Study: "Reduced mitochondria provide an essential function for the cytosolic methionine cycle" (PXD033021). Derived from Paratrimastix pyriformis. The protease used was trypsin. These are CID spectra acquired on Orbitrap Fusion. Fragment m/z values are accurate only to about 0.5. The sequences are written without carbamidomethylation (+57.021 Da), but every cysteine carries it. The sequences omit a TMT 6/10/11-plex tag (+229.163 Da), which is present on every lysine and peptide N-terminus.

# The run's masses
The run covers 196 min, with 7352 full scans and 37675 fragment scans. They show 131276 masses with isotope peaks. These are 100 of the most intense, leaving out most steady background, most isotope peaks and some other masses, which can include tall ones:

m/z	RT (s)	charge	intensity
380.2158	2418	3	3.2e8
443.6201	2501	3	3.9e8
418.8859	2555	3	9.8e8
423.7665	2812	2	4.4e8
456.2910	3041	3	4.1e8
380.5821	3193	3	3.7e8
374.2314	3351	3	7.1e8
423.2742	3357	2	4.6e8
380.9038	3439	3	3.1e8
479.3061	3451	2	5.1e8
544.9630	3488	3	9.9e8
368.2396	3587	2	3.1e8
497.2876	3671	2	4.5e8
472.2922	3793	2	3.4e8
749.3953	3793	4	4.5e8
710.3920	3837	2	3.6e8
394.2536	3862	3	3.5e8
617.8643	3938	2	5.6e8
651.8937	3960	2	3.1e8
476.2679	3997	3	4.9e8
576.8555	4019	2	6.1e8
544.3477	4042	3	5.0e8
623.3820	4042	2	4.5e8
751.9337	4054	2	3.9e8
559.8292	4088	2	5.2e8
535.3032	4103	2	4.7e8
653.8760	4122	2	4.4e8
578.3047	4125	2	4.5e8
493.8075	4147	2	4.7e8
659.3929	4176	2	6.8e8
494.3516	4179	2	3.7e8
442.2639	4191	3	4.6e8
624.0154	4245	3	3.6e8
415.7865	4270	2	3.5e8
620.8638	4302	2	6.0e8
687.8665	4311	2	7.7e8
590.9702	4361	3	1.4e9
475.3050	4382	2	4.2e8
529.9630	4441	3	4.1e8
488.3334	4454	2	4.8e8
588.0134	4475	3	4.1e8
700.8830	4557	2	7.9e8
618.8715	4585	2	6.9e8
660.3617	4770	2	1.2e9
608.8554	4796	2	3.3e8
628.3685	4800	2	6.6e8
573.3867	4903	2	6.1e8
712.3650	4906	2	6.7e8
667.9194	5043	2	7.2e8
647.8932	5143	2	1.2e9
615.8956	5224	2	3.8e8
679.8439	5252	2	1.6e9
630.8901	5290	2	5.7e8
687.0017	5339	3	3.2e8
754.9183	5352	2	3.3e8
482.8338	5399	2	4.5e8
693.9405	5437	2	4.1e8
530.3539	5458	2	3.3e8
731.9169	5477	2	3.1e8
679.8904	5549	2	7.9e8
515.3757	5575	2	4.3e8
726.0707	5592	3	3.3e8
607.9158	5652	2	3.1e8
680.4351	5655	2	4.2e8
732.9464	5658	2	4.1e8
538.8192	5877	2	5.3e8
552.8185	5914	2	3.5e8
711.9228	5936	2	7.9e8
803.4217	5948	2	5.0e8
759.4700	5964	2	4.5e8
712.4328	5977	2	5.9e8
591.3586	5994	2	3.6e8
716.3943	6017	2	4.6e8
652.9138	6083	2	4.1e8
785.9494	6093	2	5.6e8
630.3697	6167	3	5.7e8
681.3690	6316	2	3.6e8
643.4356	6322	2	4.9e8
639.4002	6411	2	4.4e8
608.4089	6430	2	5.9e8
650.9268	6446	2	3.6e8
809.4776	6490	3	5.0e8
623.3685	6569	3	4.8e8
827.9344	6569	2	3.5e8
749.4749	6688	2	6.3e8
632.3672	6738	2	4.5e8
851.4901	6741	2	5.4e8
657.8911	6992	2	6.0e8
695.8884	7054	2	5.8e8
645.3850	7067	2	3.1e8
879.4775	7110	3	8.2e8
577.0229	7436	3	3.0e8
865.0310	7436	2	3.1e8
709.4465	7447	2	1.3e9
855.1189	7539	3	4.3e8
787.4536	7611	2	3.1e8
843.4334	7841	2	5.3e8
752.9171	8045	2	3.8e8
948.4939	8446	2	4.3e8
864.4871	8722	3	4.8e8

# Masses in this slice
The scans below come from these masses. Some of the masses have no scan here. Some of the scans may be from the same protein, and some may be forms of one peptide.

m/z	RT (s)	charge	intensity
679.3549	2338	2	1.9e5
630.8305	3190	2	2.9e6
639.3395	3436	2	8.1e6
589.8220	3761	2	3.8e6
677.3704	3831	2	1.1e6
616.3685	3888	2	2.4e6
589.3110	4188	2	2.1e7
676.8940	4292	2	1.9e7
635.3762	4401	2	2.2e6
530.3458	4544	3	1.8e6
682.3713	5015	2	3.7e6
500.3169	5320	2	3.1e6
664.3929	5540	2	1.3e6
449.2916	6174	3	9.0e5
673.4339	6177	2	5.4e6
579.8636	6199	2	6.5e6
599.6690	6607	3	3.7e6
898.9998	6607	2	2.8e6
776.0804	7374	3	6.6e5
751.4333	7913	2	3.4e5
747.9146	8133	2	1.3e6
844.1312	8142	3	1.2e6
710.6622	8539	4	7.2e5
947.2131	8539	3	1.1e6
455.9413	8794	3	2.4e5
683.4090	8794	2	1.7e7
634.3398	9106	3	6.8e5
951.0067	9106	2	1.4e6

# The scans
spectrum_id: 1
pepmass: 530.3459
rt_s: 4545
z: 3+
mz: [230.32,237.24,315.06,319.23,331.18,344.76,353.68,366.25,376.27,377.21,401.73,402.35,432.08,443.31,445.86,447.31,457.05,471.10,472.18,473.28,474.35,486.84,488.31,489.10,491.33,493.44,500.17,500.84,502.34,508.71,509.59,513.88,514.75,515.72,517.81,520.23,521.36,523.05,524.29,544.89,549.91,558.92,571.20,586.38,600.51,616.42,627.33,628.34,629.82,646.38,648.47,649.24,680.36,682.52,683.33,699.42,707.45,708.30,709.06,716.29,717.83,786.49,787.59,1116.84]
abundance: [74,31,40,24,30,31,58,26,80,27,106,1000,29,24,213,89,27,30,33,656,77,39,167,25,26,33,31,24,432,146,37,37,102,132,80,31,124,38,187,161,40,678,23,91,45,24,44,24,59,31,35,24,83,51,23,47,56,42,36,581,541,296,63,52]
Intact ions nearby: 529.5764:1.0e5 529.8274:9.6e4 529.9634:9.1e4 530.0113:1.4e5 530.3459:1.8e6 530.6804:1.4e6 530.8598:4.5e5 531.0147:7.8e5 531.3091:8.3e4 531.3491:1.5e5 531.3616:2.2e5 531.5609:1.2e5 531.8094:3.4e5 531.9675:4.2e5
Fragment assignments: 376.27 = y1, 473.28 = y2, 586.38 = y3, 699.42 = y4, 786.49 = y5, 331.18 = b1, 402.35 = b3(2+), 445.86 = b4(2+), 502.34 = b5(2+), 1116.84 = b6, 558.92 = b6(2+), 524.29 = p-H2O(3+), 377.21 = y1 iso1, 474.35 = y2 iso1, 787.59 = y5 iso1
Peptide: TKDSLLPK - 99%
From: H/ACA ribonucleoprotein complex subunit (PAPYR_1175, A0ABQ8USB6)

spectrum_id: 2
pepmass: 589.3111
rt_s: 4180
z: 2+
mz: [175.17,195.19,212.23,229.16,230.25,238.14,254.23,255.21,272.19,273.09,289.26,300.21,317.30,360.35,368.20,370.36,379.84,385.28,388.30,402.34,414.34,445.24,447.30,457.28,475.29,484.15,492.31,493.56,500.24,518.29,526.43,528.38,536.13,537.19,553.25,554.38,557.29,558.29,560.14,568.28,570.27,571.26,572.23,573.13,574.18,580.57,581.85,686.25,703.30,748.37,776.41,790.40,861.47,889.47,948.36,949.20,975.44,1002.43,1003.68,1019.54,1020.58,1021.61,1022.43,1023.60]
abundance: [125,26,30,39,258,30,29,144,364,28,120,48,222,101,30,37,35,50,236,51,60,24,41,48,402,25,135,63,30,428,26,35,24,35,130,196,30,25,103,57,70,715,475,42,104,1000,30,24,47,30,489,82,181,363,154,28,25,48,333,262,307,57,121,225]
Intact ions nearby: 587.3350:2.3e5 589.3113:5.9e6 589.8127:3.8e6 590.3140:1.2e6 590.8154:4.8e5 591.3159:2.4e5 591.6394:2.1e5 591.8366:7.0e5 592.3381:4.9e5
Fragment assignments: 175.17 = y1, 402.34 = y3, 703.30 = y5, 790.40 = y6, 861.47 = y7, 317.30 = b1, 388.30 = b2, 475.29 = b3, 776.41 = b5, 889.47 = b6, 1003.68 = b7, 272.19 = y2-NH3, 385.28 = y3-NH3, 370.36 = b2-H2O, 457.28 = b3-H2O, 360.35 = a2, 447.30 = a3, 289.26 = a1 or y2, 580.57 = p-H2O(2+)
Peptide: SASDWINR - 90%
From: Serine/threonine protein kinase (PAPYR_6468, A0ABQ8UIB9)

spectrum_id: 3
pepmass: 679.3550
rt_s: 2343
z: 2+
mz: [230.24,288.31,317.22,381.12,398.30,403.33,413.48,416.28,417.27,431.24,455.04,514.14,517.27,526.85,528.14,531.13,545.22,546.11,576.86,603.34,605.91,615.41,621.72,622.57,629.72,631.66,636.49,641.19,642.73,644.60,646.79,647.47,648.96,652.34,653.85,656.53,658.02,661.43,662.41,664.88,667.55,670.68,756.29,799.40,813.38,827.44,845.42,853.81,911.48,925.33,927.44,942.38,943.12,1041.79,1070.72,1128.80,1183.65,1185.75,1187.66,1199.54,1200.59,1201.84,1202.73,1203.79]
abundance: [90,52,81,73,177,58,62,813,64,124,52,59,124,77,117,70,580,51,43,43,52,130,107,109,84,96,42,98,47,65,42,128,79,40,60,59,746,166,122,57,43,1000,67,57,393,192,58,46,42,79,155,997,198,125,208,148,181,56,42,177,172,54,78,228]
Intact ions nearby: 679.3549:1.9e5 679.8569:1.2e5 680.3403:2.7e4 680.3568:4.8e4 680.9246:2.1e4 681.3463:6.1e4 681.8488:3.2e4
Fragment assignments: 288.31 = y2, 416.28 = y3, 531.13 = y4, 813.38 = y7, 927.44 = y8, 317.22 = b1, 431.24 = b2, 545.22 = b3, 756.29 = b5, 827.44 = b6, 942.38 = b7, 1070.72 = b8, 1183.65 = b9, 528.14 = b3-NH3, 925.33 = b7-NH3, 403.33 = a2, 517.27 = a3, 799.40 = a6, 398.30 = y3-H2O or y7-H2O(2+), 670.68 = p-H2O(2+), 417.27 = y3 iso1, 546.11 = b3 iso1
Peptide: SNNPNADQIR - 99%
From: Vesicle-associated membrane protein 7B (PAPYR_5991, A0ABQ8UK34)

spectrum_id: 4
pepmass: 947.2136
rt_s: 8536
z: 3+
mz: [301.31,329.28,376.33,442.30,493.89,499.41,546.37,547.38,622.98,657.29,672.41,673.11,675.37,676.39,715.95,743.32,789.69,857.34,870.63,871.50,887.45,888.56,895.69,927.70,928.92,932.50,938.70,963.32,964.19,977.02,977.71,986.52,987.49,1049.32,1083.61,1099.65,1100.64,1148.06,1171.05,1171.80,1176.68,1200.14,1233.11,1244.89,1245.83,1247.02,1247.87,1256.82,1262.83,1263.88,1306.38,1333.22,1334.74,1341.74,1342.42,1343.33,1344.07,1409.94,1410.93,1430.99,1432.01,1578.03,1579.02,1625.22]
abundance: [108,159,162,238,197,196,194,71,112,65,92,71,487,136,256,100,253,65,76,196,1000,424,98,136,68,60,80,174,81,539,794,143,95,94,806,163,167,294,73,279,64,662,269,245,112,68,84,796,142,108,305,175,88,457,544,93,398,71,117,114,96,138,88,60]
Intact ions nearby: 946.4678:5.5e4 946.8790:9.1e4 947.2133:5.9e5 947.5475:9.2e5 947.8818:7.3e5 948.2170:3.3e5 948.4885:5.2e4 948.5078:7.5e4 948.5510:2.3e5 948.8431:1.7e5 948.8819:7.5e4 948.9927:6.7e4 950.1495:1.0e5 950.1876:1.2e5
Fragment assignments: 376.33 = y1, 546.37 = y3, 675.37 = y4, 887.45 = y6, 1244.89 = y7, 672.41 = y8(2+), 1430.99 = y9, 715.95 = y9(2+), 1578.03 = y10, 871.50 = y11(2+), 927.70 = y12(2+), 1049.32 = y14(2+), 1171.05 = y16(2+), 1200.14 = y17(2+), 329.28 = b1, 442.30 = b2, 499.41 = b3, 986.52 = b7, 493.89 = b7(2+), 1099.65 = b8, 1262.83 = b9, 1409.94 = b10, 977.02 = b13(2+), 1148.06 = b16(2+), 1233.11 = b18(2+), 657.29 = y4-H2O, 301.31 = a1, 622.98 = y7(2+) or b9-H2O(2+), 789.69 = y10(2+) or b12-H2O(2+), 547.38 = y3 iso1, 676.39 = y4 iso1, 888.56 = y6 iso1, 987.49 = b7 iso1, 1245.83 = y7 iso1, 1263.88 = b9 iso1, 1432.01 = y9 iso1, 1579.02 = y10 iso1
Peptide: VLGPFNELYFSVKPDEGIK - 99%
From: H/ACA ribonucleoprotein complex subunit (PAPYR_1175, A0ABQ8USB6)

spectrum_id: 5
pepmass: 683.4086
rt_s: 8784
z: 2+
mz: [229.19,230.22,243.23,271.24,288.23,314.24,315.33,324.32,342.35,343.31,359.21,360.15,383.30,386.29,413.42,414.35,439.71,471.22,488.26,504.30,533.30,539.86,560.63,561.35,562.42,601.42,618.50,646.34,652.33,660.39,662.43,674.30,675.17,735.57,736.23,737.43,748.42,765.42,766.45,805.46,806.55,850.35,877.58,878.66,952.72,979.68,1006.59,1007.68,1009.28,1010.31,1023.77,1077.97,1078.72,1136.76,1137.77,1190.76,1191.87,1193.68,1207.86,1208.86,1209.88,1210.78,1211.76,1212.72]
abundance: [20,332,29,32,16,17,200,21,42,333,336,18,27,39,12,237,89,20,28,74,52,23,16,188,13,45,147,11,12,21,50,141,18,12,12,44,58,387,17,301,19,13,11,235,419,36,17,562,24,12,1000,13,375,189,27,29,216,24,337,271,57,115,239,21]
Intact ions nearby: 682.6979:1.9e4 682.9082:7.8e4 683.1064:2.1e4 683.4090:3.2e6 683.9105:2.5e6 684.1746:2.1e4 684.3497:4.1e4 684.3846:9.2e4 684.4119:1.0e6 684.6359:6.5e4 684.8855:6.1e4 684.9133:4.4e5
Fragment assignments: 288.23 = y2, 359.21 = y3, 488.26 = y4, 601.42 = y5, 748.42 = y6, 805.46 = y7, 952.72 = y8, 1023.77 = y9, 343.31 = b1, 414.35 = b2, 561.35 = b3, 618.50 = b4, 765.42 = b5, 878.66 = b6, 1007.68 = b7, 1078.72 = b8, 1191.87 = b9, 271.24 = y2-NH3, 342.35 = y3-NH3, 315.33 = a1, 386.29 = a2, 533.30 = a3, 979.68 = a7, 674.30 = p-H2O(2+), 360.15 = y3 iso1, 562.42 = b3 iso1, 766.45 = b5 iso1, 806.55 = y7 iso1
Peptide: IAFGFLEAIR - 99%
From: Vesicle-associated membrane protein 7B (PAPYR_5991, A0ABQ8UK34)

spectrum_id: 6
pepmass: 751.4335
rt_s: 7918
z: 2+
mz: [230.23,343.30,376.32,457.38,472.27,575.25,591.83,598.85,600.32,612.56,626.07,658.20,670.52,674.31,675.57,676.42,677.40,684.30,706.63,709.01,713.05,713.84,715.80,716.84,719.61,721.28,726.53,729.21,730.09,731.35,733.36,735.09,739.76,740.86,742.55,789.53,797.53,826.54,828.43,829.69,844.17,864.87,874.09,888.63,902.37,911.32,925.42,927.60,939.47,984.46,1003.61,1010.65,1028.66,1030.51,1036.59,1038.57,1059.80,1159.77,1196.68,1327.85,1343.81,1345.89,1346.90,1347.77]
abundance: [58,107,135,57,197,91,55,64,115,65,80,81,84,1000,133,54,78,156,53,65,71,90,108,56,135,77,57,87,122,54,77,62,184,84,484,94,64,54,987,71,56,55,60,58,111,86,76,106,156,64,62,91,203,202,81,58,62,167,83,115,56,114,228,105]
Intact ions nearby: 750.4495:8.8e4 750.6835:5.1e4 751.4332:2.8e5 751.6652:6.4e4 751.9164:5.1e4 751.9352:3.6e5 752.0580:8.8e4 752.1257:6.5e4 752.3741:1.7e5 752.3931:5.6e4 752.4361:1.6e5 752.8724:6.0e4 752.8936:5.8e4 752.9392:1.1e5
Fragment assignments: 575.25 = y4, 674.31 = y5, 789.53 = y6, 902.37 = y7, 1030.51 = y8, 1159.77 = y9, 343.30 = b1, 472.27 = b2, 600.32 = b3, 828.43 = b5, 927.60 = b6, 1028.66 = b7, 1327.85 = b9, 457.38 = y3-NH3, 1010.65 = b7-H2O, 1196.68 = b8-H2O, 742.55 = p-H2O(2+)
Peptide: LEQLDVTWLR - 99%
From: Uncharacterized protein (PAPYR_4219, A0ABQ8ULX7)

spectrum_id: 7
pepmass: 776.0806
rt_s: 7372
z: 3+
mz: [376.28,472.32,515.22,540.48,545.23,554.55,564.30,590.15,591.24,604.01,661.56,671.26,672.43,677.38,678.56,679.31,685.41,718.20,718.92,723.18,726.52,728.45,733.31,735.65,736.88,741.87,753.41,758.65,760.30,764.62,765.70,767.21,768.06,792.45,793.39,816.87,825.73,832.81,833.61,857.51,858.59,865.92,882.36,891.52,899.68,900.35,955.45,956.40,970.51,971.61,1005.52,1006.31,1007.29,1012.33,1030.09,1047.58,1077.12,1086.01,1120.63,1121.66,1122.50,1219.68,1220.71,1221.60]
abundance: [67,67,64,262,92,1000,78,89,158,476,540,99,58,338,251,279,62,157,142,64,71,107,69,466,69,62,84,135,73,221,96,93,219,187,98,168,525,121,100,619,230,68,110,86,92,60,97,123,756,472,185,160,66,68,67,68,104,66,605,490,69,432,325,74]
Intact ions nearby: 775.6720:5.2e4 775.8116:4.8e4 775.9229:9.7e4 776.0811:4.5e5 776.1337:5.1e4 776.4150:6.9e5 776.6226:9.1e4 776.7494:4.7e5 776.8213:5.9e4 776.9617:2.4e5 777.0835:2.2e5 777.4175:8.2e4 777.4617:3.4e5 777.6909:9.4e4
Fragment assignments: 564.30 = y4, 677.38 = y5, 792.45 = y6, 891.52 = y7, 1005.52 = y8, 1120.63 = y9, 1219.68 = y10, 679.31 = y11(2+), 735.65 = y12(2+), 472.32 = b2, 728.45 = b5, 857.51 = b6, 970.51 = b7, 554.55 = b8(2+), 604.01 = b9(2+), 661.56 = b10(2+), 768.06 = b12(2+), 825.73 = b13(2+), 882.36 = b14(2+), 955.45 = b15(2+), 1012.33 = b16(2+), 726.52 = y12-H2O(2+), 793.39 = y6 iso1, 858.59 = b6 iso1, 971.61 = b7 iso1, 1121.66 = y9 iso1, 1220.71 = y10 iso1
Peptide: LEAQGELHVDNVDLFLER - 99%
From: Probable imidazolonepropionase (PAPYR_72, A0ABQ8UUS8)

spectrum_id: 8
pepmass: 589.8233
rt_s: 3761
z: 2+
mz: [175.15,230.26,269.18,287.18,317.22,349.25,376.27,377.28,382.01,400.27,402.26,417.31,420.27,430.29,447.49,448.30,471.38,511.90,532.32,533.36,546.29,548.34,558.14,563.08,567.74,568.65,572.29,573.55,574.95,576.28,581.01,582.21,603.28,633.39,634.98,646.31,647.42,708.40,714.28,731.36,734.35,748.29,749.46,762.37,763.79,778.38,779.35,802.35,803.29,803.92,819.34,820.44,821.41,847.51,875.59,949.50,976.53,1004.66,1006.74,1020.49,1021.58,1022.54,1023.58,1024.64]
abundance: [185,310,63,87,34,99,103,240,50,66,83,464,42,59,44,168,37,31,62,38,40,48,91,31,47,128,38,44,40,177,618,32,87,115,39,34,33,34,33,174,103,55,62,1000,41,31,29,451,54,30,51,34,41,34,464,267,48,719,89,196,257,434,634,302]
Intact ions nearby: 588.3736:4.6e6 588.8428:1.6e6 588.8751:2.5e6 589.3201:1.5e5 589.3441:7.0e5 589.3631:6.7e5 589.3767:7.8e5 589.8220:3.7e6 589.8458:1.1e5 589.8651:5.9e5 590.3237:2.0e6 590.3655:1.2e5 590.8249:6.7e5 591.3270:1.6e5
Fragment assignments: 175.15 = y1, 417.31 = y3, 546.29 = y4, 603.28 = y5, 731.36 = y6, 802.35 = y7, 377.28 = b1, 448.30 = b2, 576.28 = b3, 633.39 = b4, 762.37 = b5, 875.59 = b6, 1004.66 = b7, 287.18 = y2-NH3, 400.27 = y3-NH3, 714.28 = y6-NH3, 430.29 = b2-H2O, 349.25 = a1, 420.27 = a2, 548.34 = a3, 847.51 = a6, 976.53 = a7, 581.01 = p-H2O(2+), 803.29 = y7 iso1
Peptide: FAQGEIER - 99%
From: RNA-binding protein BRN1 (PAPYR_1690, A0ABQ8UYZ0)

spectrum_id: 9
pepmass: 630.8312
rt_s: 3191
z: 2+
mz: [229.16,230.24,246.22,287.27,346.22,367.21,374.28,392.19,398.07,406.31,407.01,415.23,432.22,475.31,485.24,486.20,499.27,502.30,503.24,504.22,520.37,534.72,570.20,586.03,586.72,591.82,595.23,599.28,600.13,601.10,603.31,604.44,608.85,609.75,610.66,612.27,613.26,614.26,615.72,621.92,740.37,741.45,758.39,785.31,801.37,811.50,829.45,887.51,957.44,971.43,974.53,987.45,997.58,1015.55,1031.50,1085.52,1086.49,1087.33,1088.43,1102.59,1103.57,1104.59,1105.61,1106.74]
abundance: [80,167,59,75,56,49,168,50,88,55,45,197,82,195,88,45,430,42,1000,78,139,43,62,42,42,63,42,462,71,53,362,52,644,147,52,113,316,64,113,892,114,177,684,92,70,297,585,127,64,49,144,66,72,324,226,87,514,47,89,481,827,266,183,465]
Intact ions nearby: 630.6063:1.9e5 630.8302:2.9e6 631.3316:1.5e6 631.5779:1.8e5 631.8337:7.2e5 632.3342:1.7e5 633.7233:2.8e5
Fragment assignments: 246.22 = y2, 432.22 = y3, 758.39 = y6, 887.51 = y7, 974.53 = y8, 287.27 = b1, 374.28 = b2, 503.24 = b3, 829.45 = b6, 1015.55 = b7, 1086.49 = b8, 229.16 = y2-NH3, 415.23 = y3-NH3, 612.27 = y5-H2O, 740.37 = y6-H2O, 741.45 = y6-NH3, 957.44 = y8-NH3, 485.24 = b3-H2O, 811.50 = b6-H2O, 997.58 = b7-H2O, 346.22 = a2, 475.31 = a3, 621.92 = p-H2O(2+), 504.22 = b3 iso1, 1087.33 = b8 iso1
Peptide: GSEQPTWAR - 99%
From: EF-hand domain-containing protein (PAPYR_8418, A0ABQ8UE53)

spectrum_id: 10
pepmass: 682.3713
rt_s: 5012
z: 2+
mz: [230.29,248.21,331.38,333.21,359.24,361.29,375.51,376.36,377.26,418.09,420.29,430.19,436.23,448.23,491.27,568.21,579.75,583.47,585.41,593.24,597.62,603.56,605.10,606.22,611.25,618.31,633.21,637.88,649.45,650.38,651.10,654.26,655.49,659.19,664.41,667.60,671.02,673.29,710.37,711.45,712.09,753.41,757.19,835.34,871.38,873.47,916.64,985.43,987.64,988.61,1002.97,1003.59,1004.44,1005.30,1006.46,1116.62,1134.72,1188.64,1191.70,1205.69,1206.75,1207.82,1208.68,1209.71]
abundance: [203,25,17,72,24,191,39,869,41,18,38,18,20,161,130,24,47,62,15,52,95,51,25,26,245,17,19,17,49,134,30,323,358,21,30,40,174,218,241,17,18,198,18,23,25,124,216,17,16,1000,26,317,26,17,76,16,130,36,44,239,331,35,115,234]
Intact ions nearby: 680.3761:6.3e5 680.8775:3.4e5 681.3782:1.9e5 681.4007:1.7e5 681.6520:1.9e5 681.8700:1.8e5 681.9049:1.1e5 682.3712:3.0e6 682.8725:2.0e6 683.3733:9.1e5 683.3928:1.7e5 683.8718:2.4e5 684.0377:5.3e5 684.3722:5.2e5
Fragment assignments: 376.36 = y1, 491.27 = y2, 654.26 = y3, 753.41 = y4, 916.64 = y5, 1003.59 = y6, 361.29 = b1, 448.23 = b2, 611.25 = b3, 710.37 = b4, 873.47 = b5, 988.61 = b6, 359.24 = y1-NH3, 593.24 = b3-H2O, 333.21 = a1, 420.29 = a2, 583.47 = a3, 673.29 = p-H2O(2+), 711.45 = b4 iso1, 1004.44 = y6 iso1
Peptide: MSYVYDK - 99%
From: Vesicle-associated membrane protein 7B (PAPYR_5991, A0ABQ8UK34)

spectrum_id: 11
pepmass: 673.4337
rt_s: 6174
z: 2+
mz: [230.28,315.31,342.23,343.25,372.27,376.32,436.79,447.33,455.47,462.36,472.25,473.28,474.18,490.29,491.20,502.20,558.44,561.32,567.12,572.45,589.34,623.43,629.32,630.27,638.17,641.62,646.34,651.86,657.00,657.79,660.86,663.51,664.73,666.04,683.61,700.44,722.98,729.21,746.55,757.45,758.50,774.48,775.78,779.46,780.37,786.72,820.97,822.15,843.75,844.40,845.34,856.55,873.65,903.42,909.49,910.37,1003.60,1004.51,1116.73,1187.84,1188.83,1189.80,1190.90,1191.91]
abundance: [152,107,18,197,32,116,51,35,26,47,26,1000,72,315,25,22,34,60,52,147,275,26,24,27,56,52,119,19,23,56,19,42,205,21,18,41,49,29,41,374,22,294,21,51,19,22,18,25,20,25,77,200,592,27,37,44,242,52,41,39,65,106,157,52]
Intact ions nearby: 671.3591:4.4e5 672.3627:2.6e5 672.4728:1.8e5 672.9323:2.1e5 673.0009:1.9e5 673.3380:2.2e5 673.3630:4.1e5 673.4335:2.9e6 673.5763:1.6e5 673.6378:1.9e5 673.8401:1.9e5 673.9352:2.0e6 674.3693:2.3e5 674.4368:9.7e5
Fragment assignments: 376.32 = y1, 473.28 = y2, 572.45 = y3, 700.44 = y4, 757.45 = y5, 856.55 = y6, 1003.60 = y7, 343.25 = b1, 490.29 = b2, 589.34 = b3, 646.34 = b4, 774.48 = b5, 873.65 = b6, 472.25 = b2-H2O, 315.31 = a1, 462.36 = a2, 561.32 = a3, 664.73 = p-H2O(2+), 474.18 = y2 iso1, 491.20 = b2 iso1, 758.50 = y5 iso1, 1004.51 = y7 iso1
Peptide: LFVGQVPK - 99%
From: RNA-binding protein BRN1 (PAPYR_1690, A0ABQ8UYZ0)

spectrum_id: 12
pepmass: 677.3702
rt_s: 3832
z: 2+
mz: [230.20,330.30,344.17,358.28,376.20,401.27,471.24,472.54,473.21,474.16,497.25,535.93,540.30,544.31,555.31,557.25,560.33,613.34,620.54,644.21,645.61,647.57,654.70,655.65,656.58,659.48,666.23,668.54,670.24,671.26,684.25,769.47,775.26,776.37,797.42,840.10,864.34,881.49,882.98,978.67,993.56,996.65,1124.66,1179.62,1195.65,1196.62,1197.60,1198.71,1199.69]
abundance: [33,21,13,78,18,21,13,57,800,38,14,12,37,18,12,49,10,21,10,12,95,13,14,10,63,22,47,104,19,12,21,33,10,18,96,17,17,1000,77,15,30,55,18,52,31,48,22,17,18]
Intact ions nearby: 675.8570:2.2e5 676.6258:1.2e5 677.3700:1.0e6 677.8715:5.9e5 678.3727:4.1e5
Fragment assignments: 557.25 = y5, 881.49 = y8, 996.65 = y9, 358.28 = b1, 473.21 = b2, 684.25 = b4, 797.42 = b5, 993.56 = b7, 1179.62 = b9, 540.30 = y5-NH3, 666.23 = b4-H2O, 330.30 = a1, 769.47 = a5, 668.54 = p-H2O(2+), 474.16 = b2 iso1
Peptide: QDPNLPVGER - 99%
From: EF-hand domain-containing protein (PAPYR_8418, A0ABQ8UE53)

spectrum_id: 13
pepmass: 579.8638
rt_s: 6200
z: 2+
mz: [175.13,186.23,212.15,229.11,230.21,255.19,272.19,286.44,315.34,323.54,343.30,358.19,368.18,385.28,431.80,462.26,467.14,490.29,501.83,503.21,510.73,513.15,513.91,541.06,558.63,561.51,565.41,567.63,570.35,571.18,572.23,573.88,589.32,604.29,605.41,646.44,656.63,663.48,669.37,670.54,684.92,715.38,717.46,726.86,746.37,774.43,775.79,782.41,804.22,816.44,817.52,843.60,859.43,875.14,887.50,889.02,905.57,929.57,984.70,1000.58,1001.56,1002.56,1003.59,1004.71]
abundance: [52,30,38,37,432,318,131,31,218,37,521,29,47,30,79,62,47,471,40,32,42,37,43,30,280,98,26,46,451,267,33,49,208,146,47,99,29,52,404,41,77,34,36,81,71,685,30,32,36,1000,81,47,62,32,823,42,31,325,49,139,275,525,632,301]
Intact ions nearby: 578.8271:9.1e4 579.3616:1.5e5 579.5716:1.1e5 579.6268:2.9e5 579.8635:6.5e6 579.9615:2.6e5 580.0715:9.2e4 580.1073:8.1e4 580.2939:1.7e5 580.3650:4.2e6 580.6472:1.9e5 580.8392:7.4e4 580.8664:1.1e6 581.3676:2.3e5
Fragment assignments: 175.13 = y1, 272.19 = y2, 385.28 = y3, 570.35 = y5, 669.37 = y6, 816.44 = y7, 343.30 = b1, 490.29 = b2, 589.32 = b3, 646.44 = b4, 774.43 = b5, 887.50 = b6, 984.70 = b7, 368.18 = y3-NH3, 315.34 = a1, 462.26 = a2, 561.51 = a3, 670.54 = y6 iso1, 817.52 = y7 iso1
Peptide: LFVGQLPR - 99%
From: RNA-binding protein BRN1 (PAPYR_1690, A0ABQ8UYZ0)

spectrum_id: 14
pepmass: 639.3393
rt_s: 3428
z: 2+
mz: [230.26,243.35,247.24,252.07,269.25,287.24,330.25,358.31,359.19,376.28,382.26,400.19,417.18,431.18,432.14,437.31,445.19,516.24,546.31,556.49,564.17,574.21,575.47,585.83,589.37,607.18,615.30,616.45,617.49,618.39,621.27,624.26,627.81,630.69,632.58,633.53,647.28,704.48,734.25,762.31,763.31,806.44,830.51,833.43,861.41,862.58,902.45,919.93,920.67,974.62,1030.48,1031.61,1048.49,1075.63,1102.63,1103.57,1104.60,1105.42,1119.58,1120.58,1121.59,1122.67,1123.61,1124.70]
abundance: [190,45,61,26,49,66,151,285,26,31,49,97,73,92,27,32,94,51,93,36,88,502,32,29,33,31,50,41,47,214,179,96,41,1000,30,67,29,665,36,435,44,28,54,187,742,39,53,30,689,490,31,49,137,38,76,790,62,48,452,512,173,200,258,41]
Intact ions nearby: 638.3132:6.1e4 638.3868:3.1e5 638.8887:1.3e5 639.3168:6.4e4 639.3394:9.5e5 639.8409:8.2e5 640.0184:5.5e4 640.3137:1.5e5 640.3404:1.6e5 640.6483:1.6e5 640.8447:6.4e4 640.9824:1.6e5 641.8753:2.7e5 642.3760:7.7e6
Fragment assignments: 516.24 = y4, 647.28 = y5, 704.48 = y6, 833.43 = y7, 920.67 = y8, 358.31 = b1, 445.19 = b2, 574.21 = b3, 762.31 = b5, 861.41 = b6, 974.62 = b7, 1103.57 = b8, 287.24 = y2-NH3, 400.19 = y3-NH3, 902.45 = y8-H2O, 556.49 = b3-H2O, 330.25 = a1, 546.31 = a3, 1075.63 = a8, 630.69 = p-H2O(2+), 359.19 = b1 iso1, 763.31 = b5 iso1, 862.58 = b6 iso1, 1104.60 = b8 iso1
Peptide: QSEGMVIER - 99%
From: SPFH domain/Band 7 family protein (PAPYR_3685, A0ABQ8UNB1)

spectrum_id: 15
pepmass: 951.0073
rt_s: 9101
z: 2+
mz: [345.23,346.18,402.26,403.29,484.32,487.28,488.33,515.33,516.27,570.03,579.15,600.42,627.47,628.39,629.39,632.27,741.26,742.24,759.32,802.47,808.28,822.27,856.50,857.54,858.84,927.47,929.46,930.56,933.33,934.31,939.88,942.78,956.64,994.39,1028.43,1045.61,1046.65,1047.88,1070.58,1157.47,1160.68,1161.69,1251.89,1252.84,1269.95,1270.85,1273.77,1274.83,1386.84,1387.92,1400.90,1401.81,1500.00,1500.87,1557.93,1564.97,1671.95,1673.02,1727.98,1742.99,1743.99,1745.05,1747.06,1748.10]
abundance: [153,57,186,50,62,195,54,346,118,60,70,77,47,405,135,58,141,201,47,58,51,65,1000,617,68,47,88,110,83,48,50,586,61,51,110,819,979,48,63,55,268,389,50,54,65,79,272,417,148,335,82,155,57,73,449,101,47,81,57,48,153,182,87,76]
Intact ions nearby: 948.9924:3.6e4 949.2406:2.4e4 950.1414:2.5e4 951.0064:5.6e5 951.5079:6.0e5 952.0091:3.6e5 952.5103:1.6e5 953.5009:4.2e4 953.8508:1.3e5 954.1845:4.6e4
Fragment assignments: 632.27 = y4, 1045.61 = y8, 1160.68 = y9, 1273.77 = y10, 1386.84 = y11, 1500.00 = y12, 345.23 = b1, 402.26 = b2, 515.33 = b3, 628.39 = b4, 741.26 = b5, 856.50 = b6, 1269.95 = b10, 1400.90 = b11, 484.32 = y3-NH3, 929.46 = y7-NH3, 1028.43 = y8-NH3, 1251.89 = b10-H2O, 1252.84 = b10-NH3, 487.28 = a3, 600.42 = a4, 403.29 = b2 iso1, 516.27 = b3 iso1, 629.39 = b4 iso1, 857.54 = b6 iso1
Peptide: DGLLLDVNSLMYYR - 99%
From: SPFH domain/Band 7 family protein (PAPYR_3685, A0ABQ8UNB1)

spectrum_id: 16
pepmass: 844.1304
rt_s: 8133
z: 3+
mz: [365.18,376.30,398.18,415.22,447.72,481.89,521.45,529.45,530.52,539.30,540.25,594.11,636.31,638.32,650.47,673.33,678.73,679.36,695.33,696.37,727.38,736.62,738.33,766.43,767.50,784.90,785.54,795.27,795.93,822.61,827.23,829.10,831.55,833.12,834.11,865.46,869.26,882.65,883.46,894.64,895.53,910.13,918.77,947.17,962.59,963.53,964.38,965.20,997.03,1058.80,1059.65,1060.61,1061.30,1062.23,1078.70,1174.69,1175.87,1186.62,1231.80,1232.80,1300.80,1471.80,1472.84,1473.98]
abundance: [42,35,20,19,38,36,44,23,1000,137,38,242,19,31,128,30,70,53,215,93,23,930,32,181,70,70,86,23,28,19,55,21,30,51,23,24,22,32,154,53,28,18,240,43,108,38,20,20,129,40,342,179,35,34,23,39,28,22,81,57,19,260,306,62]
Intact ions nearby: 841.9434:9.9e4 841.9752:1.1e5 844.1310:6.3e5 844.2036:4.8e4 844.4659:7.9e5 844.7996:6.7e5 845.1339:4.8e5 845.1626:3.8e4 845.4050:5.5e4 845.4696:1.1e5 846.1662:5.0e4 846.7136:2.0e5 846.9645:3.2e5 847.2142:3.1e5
Fragment assignments: 376.30 = y1, 539.30 = y2, 638.32 = y3, 695.33 = y4, 766.43 = y5, 865.46 = y6, 962.59 = y7, 481.89 = y7(2+), 1059.65 = y8, 530.52 = y8(2+), 1174.69 = y9, 1231.80 = y10, 795.27 = b4, 398.18 = b4(2+), 894.64 = b5, 447.72 = b5(2+), 529.45 = b6(2+), 1186.62 = b7, 594.11 = b7(2+), 650.47 = b8(2+), 1471.80 = b10, 736.62 = b10(2+), 784.90 = b11(2+), 883.46 = b13(2+), 918.77 = b14(2+), 947.17 = b15(2+), 540.25 = y2 iso1, 696.37 = y4 iso1, 767.50 = y5 iso1, 895.53 = b5 iso1, 963.53 = y7 iso1, 1060.61 = y8 iso1, 1175.87 = y9 iso1, 1232.80 = y10 iso1
Peptide: WEHLVYELGDPPVAGVYK - 99%
From: Probable imidazolonepropionase (PAPYR_72, A0ABQ8UUS8)

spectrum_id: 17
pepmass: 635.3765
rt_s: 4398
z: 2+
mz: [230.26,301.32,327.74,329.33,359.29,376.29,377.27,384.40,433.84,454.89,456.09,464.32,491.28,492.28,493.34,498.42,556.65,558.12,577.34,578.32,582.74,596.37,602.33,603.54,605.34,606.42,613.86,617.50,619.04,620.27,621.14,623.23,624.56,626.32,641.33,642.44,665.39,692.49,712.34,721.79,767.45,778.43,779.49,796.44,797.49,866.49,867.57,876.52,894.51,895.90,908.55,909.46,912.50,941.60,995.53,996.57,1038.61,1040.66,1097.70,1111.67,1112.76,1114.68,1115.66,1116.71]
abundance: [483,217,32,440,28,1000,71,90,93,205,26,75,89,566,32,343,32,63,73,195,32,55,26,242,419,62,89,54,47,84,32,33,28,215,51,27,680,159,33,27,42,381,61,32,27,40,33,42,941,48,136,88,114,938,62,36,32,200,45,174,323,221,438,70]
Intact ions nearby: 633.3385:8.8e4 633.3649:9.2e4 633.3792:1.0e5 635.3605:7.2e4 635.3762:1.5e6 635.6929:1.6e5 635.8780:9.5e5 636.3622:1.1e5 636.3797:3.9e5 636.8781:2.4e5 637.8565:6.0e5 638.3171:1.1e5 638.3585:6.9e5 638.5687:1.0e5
Fragment assignments: 376.29 = y1, 491.28 = y2, 578.32 = y3, 665.39 = y4, 778.43 = y5, 941.60 = y6, 329.33 = b1, 492.28 = b2, 605.34 = b3, 692.49 = b4, 779.49 = b5, 894.51 = b6, 359.29 = y1-NH3, 876.52 = b6-H2O, 301.32 = a1, 464.32 = a2, 577.34 = a3, 866.49 = a6, 626.32 = p-H2O(2+), 377.27 = y1 iso1, 493.34 = b2 iso1, 606.42 = b3 iso1
Peptide: VYISSDK - 99%
From: H/ACA ribonucleoprotein complex subunit (PAPYR_1175, A0ABQ8USB6)

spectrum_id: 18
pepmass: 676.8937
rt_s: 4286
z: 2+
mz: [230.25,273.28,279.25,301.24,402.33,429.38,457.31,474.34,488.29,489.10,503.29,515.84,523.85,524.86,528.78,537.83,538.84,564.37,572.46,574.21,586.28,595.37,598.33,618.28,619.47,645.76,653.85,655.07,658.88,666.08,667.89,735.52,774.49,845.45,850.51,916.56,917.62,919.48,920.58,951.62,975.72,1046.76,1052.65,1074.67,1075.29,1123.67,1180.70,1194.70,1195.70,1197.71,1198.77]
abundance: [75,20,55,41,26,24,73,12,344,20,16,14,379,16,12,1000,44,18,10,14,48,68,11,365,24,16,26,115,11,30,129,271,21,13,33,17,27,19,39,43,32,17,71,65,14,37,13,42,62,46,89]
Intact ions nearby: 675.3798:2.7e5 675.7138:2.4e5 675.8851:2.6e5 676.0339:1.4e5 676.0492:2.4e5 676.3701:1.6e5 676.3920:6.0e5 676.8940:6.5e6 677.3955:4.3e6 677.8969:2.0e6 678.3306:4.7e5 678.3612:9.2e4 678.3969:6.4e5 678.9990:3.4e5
Fragment assignments: 279.25 = y2, 735.52 = y4, 850.51 = y5, 951.62 = y6, 1052.65 = y7, 301.24 = b1, 402.33 = b2, 618.28 = b4, 975.72 = b5, 488.29 = b5(2+), 1074.67 = b6, 537.83 = b6(2+), 273.28 = a1, 667.89 = p-H2O(2+), 619.47 = b4 iso1
Peptide: ATTDKVPY - 99%
From: H/ACA ribonucleoprotein complex subunit (PAPYR_1175, A0ABQ8USB6)

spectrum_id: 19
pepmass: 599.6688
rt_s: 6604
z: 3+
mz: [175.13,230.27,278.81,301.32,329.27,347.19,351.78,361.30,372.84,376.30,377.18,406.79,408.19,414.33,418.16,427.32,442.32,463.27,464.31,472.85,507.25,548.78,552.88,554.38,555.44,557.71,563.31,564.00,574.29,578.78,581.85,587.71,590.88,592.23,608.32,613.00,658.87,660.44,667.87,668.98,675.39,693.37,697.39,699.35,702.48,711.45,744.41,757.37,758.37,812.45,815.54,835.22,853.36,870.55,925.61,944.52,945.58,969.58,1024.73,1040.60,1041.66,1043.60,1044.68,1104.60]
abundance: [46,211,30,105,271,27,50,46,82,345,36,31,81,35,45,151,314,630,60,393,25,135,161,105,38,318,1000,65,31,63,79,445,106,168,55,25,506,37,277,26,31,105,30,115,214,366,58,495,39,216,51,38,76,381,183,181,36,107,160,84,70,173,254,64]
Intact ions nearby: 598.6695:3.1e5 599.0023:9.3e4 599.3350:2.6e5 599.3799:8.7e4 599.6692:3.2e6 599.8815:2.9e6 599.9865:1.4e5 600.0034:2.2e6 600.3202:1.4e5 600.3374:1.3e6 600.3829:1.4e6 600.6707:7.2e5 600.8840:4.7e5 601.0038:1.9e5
Fragment assignments: 376.30 = y1, 463.27 = y2, 592.23 = y3, 693.37 = y4, 347.19 = y4(2+), 853.36 = y5, 427.32 = y5(2+), 548.78 = y7(2+), 442.32 = b2, 555.44 = b3, 815.54 = b5, 408.19 = b5(2+), 944.52 = b6, 472.85 = b6(2+), 1104.60 = b7, 552.88 = b7(2+), 667.87 = b9(2+), 711.45 = b10(2+), 574.29 = y3-H2O, 675.39 = y4-H2O, 418.16 = y5-H2O(2+), 658.87 = b9-H2O(2+), 414.33 = a2, 702.48 = b4 or b10-H2O(2+), 377.18 = y1 iso1, 464.31 = y2 iso1, 945.58 = b6 iso1
Peptide: IVLM(+15.99)LECTESK - 99%
From: Ribosomal protein L36A (PAPYR_417, A0ABQ8UYG6)

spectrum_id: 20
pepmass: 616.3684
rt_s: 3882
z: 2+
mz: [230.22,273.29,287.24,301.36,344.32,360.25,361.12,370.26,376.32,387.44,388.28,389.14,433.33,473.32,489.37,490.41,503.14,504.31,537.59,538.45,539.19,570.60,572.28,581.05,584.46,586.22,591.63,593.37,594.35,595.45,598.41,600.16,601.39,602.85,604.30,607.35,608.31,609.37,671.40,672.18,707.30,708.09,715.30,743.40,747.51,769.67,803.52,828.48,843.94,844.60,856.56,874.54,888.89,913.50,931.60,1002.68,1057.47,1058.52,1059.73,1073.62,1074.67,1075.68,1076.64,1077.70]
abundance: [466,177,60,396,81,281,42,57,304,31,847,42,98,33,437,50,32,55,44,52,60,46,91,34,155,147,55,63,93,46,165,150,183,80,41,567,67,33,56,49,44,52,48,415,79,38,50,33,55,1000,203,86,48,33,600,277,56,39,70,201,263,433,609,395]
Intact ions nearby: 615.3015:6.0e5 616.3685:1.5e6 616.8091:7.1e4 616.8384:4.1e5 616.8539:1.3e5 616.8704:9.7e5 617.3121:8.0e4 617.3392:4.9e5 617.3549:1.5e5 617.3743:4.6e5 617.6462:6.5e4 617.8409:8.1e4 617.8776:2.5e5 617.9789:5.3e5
Fragment assignments: 376.32 = y1, 489.37 = y2, 747.51 = y4, 844.60 = y5, 931.60 = y6, 301.36 = b1, 388.28 = b2, 743.40 = b5, 856.56 = b6, 601.39 = y3-NH3, 913.50 = y6-H2O, 370.26 = b2-H2O, 273.29 = a1, 360.25 = a2, 828.48 = a6, 607.35 = p-H2O(2+), 389.14 = b2 iso1, 490.41 = y2 iso1
Peptide: ASPEELK - 70%
From: Probable imidazolonepropionase (PAPYR_72, A0ABQ8UUS8), if the peptide is right

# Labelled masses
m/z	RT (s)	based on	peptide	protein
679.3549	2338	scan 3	SNNPNADQIR	Vesicle-associated membrane protein 7B (A0ABQ8UK34)
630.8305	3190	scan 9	GSEQPTWAR	EF-hand domain-containing protein (A0ABQ8UE53)
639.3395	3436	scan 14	QSEGMVIER	SPFH domain/Band 7 family protein (A0ABQ8UNB1)
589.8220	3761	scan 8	FAQGEIER	RNA-binding protein BRN1 (A0ABQ8UYZ0)
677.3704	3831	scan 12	QDPNLPVGER	EF-hand domain-containing protein (A0ABQ8UE53)
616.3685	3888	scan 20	ASPEELK (uncertain)	Probable imidazolonepropionase (A0ABQ8UUS8), if the peptide is right
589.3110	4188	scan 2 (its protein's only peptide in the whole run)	SASDWINR	Serine/threonine protein kinase (A0ABQ8UIB9) (rests on one peptide)
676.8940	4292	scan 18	ATTDKVPY	H/ACA ribonucleoprotein complex subunit (A0ABQ8USB6)
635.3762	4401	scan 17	VYISSDK	H/ACA ribonucleoprotein complex subunit (A0ABQ8USB6)
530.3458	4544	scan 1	TKDSLLPK	H/ACA ribonucleoprotein complex subunit (A0ABQ8USB6)
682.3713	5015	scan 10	MSYVYDK	Vesicle-associated membrane protein 7B (A0ABQ8UK34)
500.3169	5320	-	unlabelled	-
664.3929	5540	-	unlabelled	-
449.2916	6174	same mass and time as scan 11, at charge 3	LFVGQVPK	RNA-binding protein BRN1 (A0ABQ8UYZ0)
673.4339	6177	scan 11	LFVGQVPK	RNA-binding protein BRN1 (A0ABQ8UYZ0)
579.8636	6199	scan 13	LFVGQLPR	RNA-binding protein BRN1 (A0ABQ8UYZ0)
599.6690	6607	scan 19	IVLM(+15.99)LECTESK	Ribosomal protein L36A (A0ABQ8UYG6)
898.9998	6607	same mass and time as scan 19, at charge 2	IVLM(+15.99)LECTESK	Ribosomal protein L36A (A0ABQ8UYG6)
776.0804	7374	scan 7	LEAQGELHVDNVDLFLER	Probable imidazolonepropionase (A0ABQ8UUS8)
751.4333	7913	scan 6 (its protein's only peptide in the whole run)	LEQLDVTWLR	Uncharacterized protein (A0ABQ8ULX7) (rests on one peptide)
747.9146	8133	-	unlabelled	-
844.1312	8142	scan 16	WEHLVYELGDPPVAGVYK	Probable imidazolonepropionase (A0ABQ8UUS8)
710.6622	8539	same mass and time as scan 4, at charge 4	VLGPFNELYFSVKPDEGIK	H/ACA ribonucleoprotein complex subunit (A0ABQ8USB6)
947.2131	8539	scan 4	VLGPFNELYFSVKPDEGIK	H/ACA ribonucleoprotein complex subunit (A0ABQ8USB6)
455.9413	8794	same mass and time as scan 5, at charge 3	IAFGFLEAIR	Vesicle-associated membrane protein 7B (A0ABQ8UK34)
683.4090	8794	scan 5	IAFGFLEAIR	Vesicle-associated membrane protein 7B (A0ABQ8UK34)
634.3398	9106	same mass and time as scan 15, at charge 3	DGLLLDVNSLMYYR	SPFH domain/Band 7 family protein (A0ABQ8UNB1)
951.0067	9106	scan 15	DGLLLDVNSLMYYR	SPFH domain/Band 7 family protein (A0ABQ8UNB1)

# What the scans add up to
- Scans 1, 4, 17 and 18: 4 peptides of H/ACA ribonucleoprotein complex subunit (PAPYR_1175, A0ABQ8USB6). These scans cover residues 61-68, 87-105, 115-121 and 124-131 of its 199 residues.
- Scans 3, 5 and 10: 3 peptides of Vesicle-associated membrane protein 7B (PAPYR_5991, A0ABQ8UK34). These scans cover residues 43-49, 74-83 and 117-126 of its 219 residues.
- Scans 7 and 16: 2 peptides of Probable imidazolonepropionase (PAPYR_72, A0ABQ8UUS8). These scans cover residues 219-236 and 403-420 of its 426 residues. Scan 20 may belong here too.
- Scans 8, 11 and 13: 3 peptides of RNA-binding protein BRN1 (PAPYR_1690, A0ABQ8UYZ0). These scans cover residues 29-36, 105-112 and 117-124 of its 509 residues.
- Scans 9 and 12: 2 peptides of EF-hand domain-containing protein (PAPYR_8418, A0ABQ8UE53). These scans cover residues 509-517 and 682-691 of its 984 residues.
- Scans 14 and 15: 2 peptides of SPFH domain/Band 7 family protein (PAPYR_3685, A0ABQ8UNB1). These scans cover residues 33-41 and 107-120 of its 381 residues.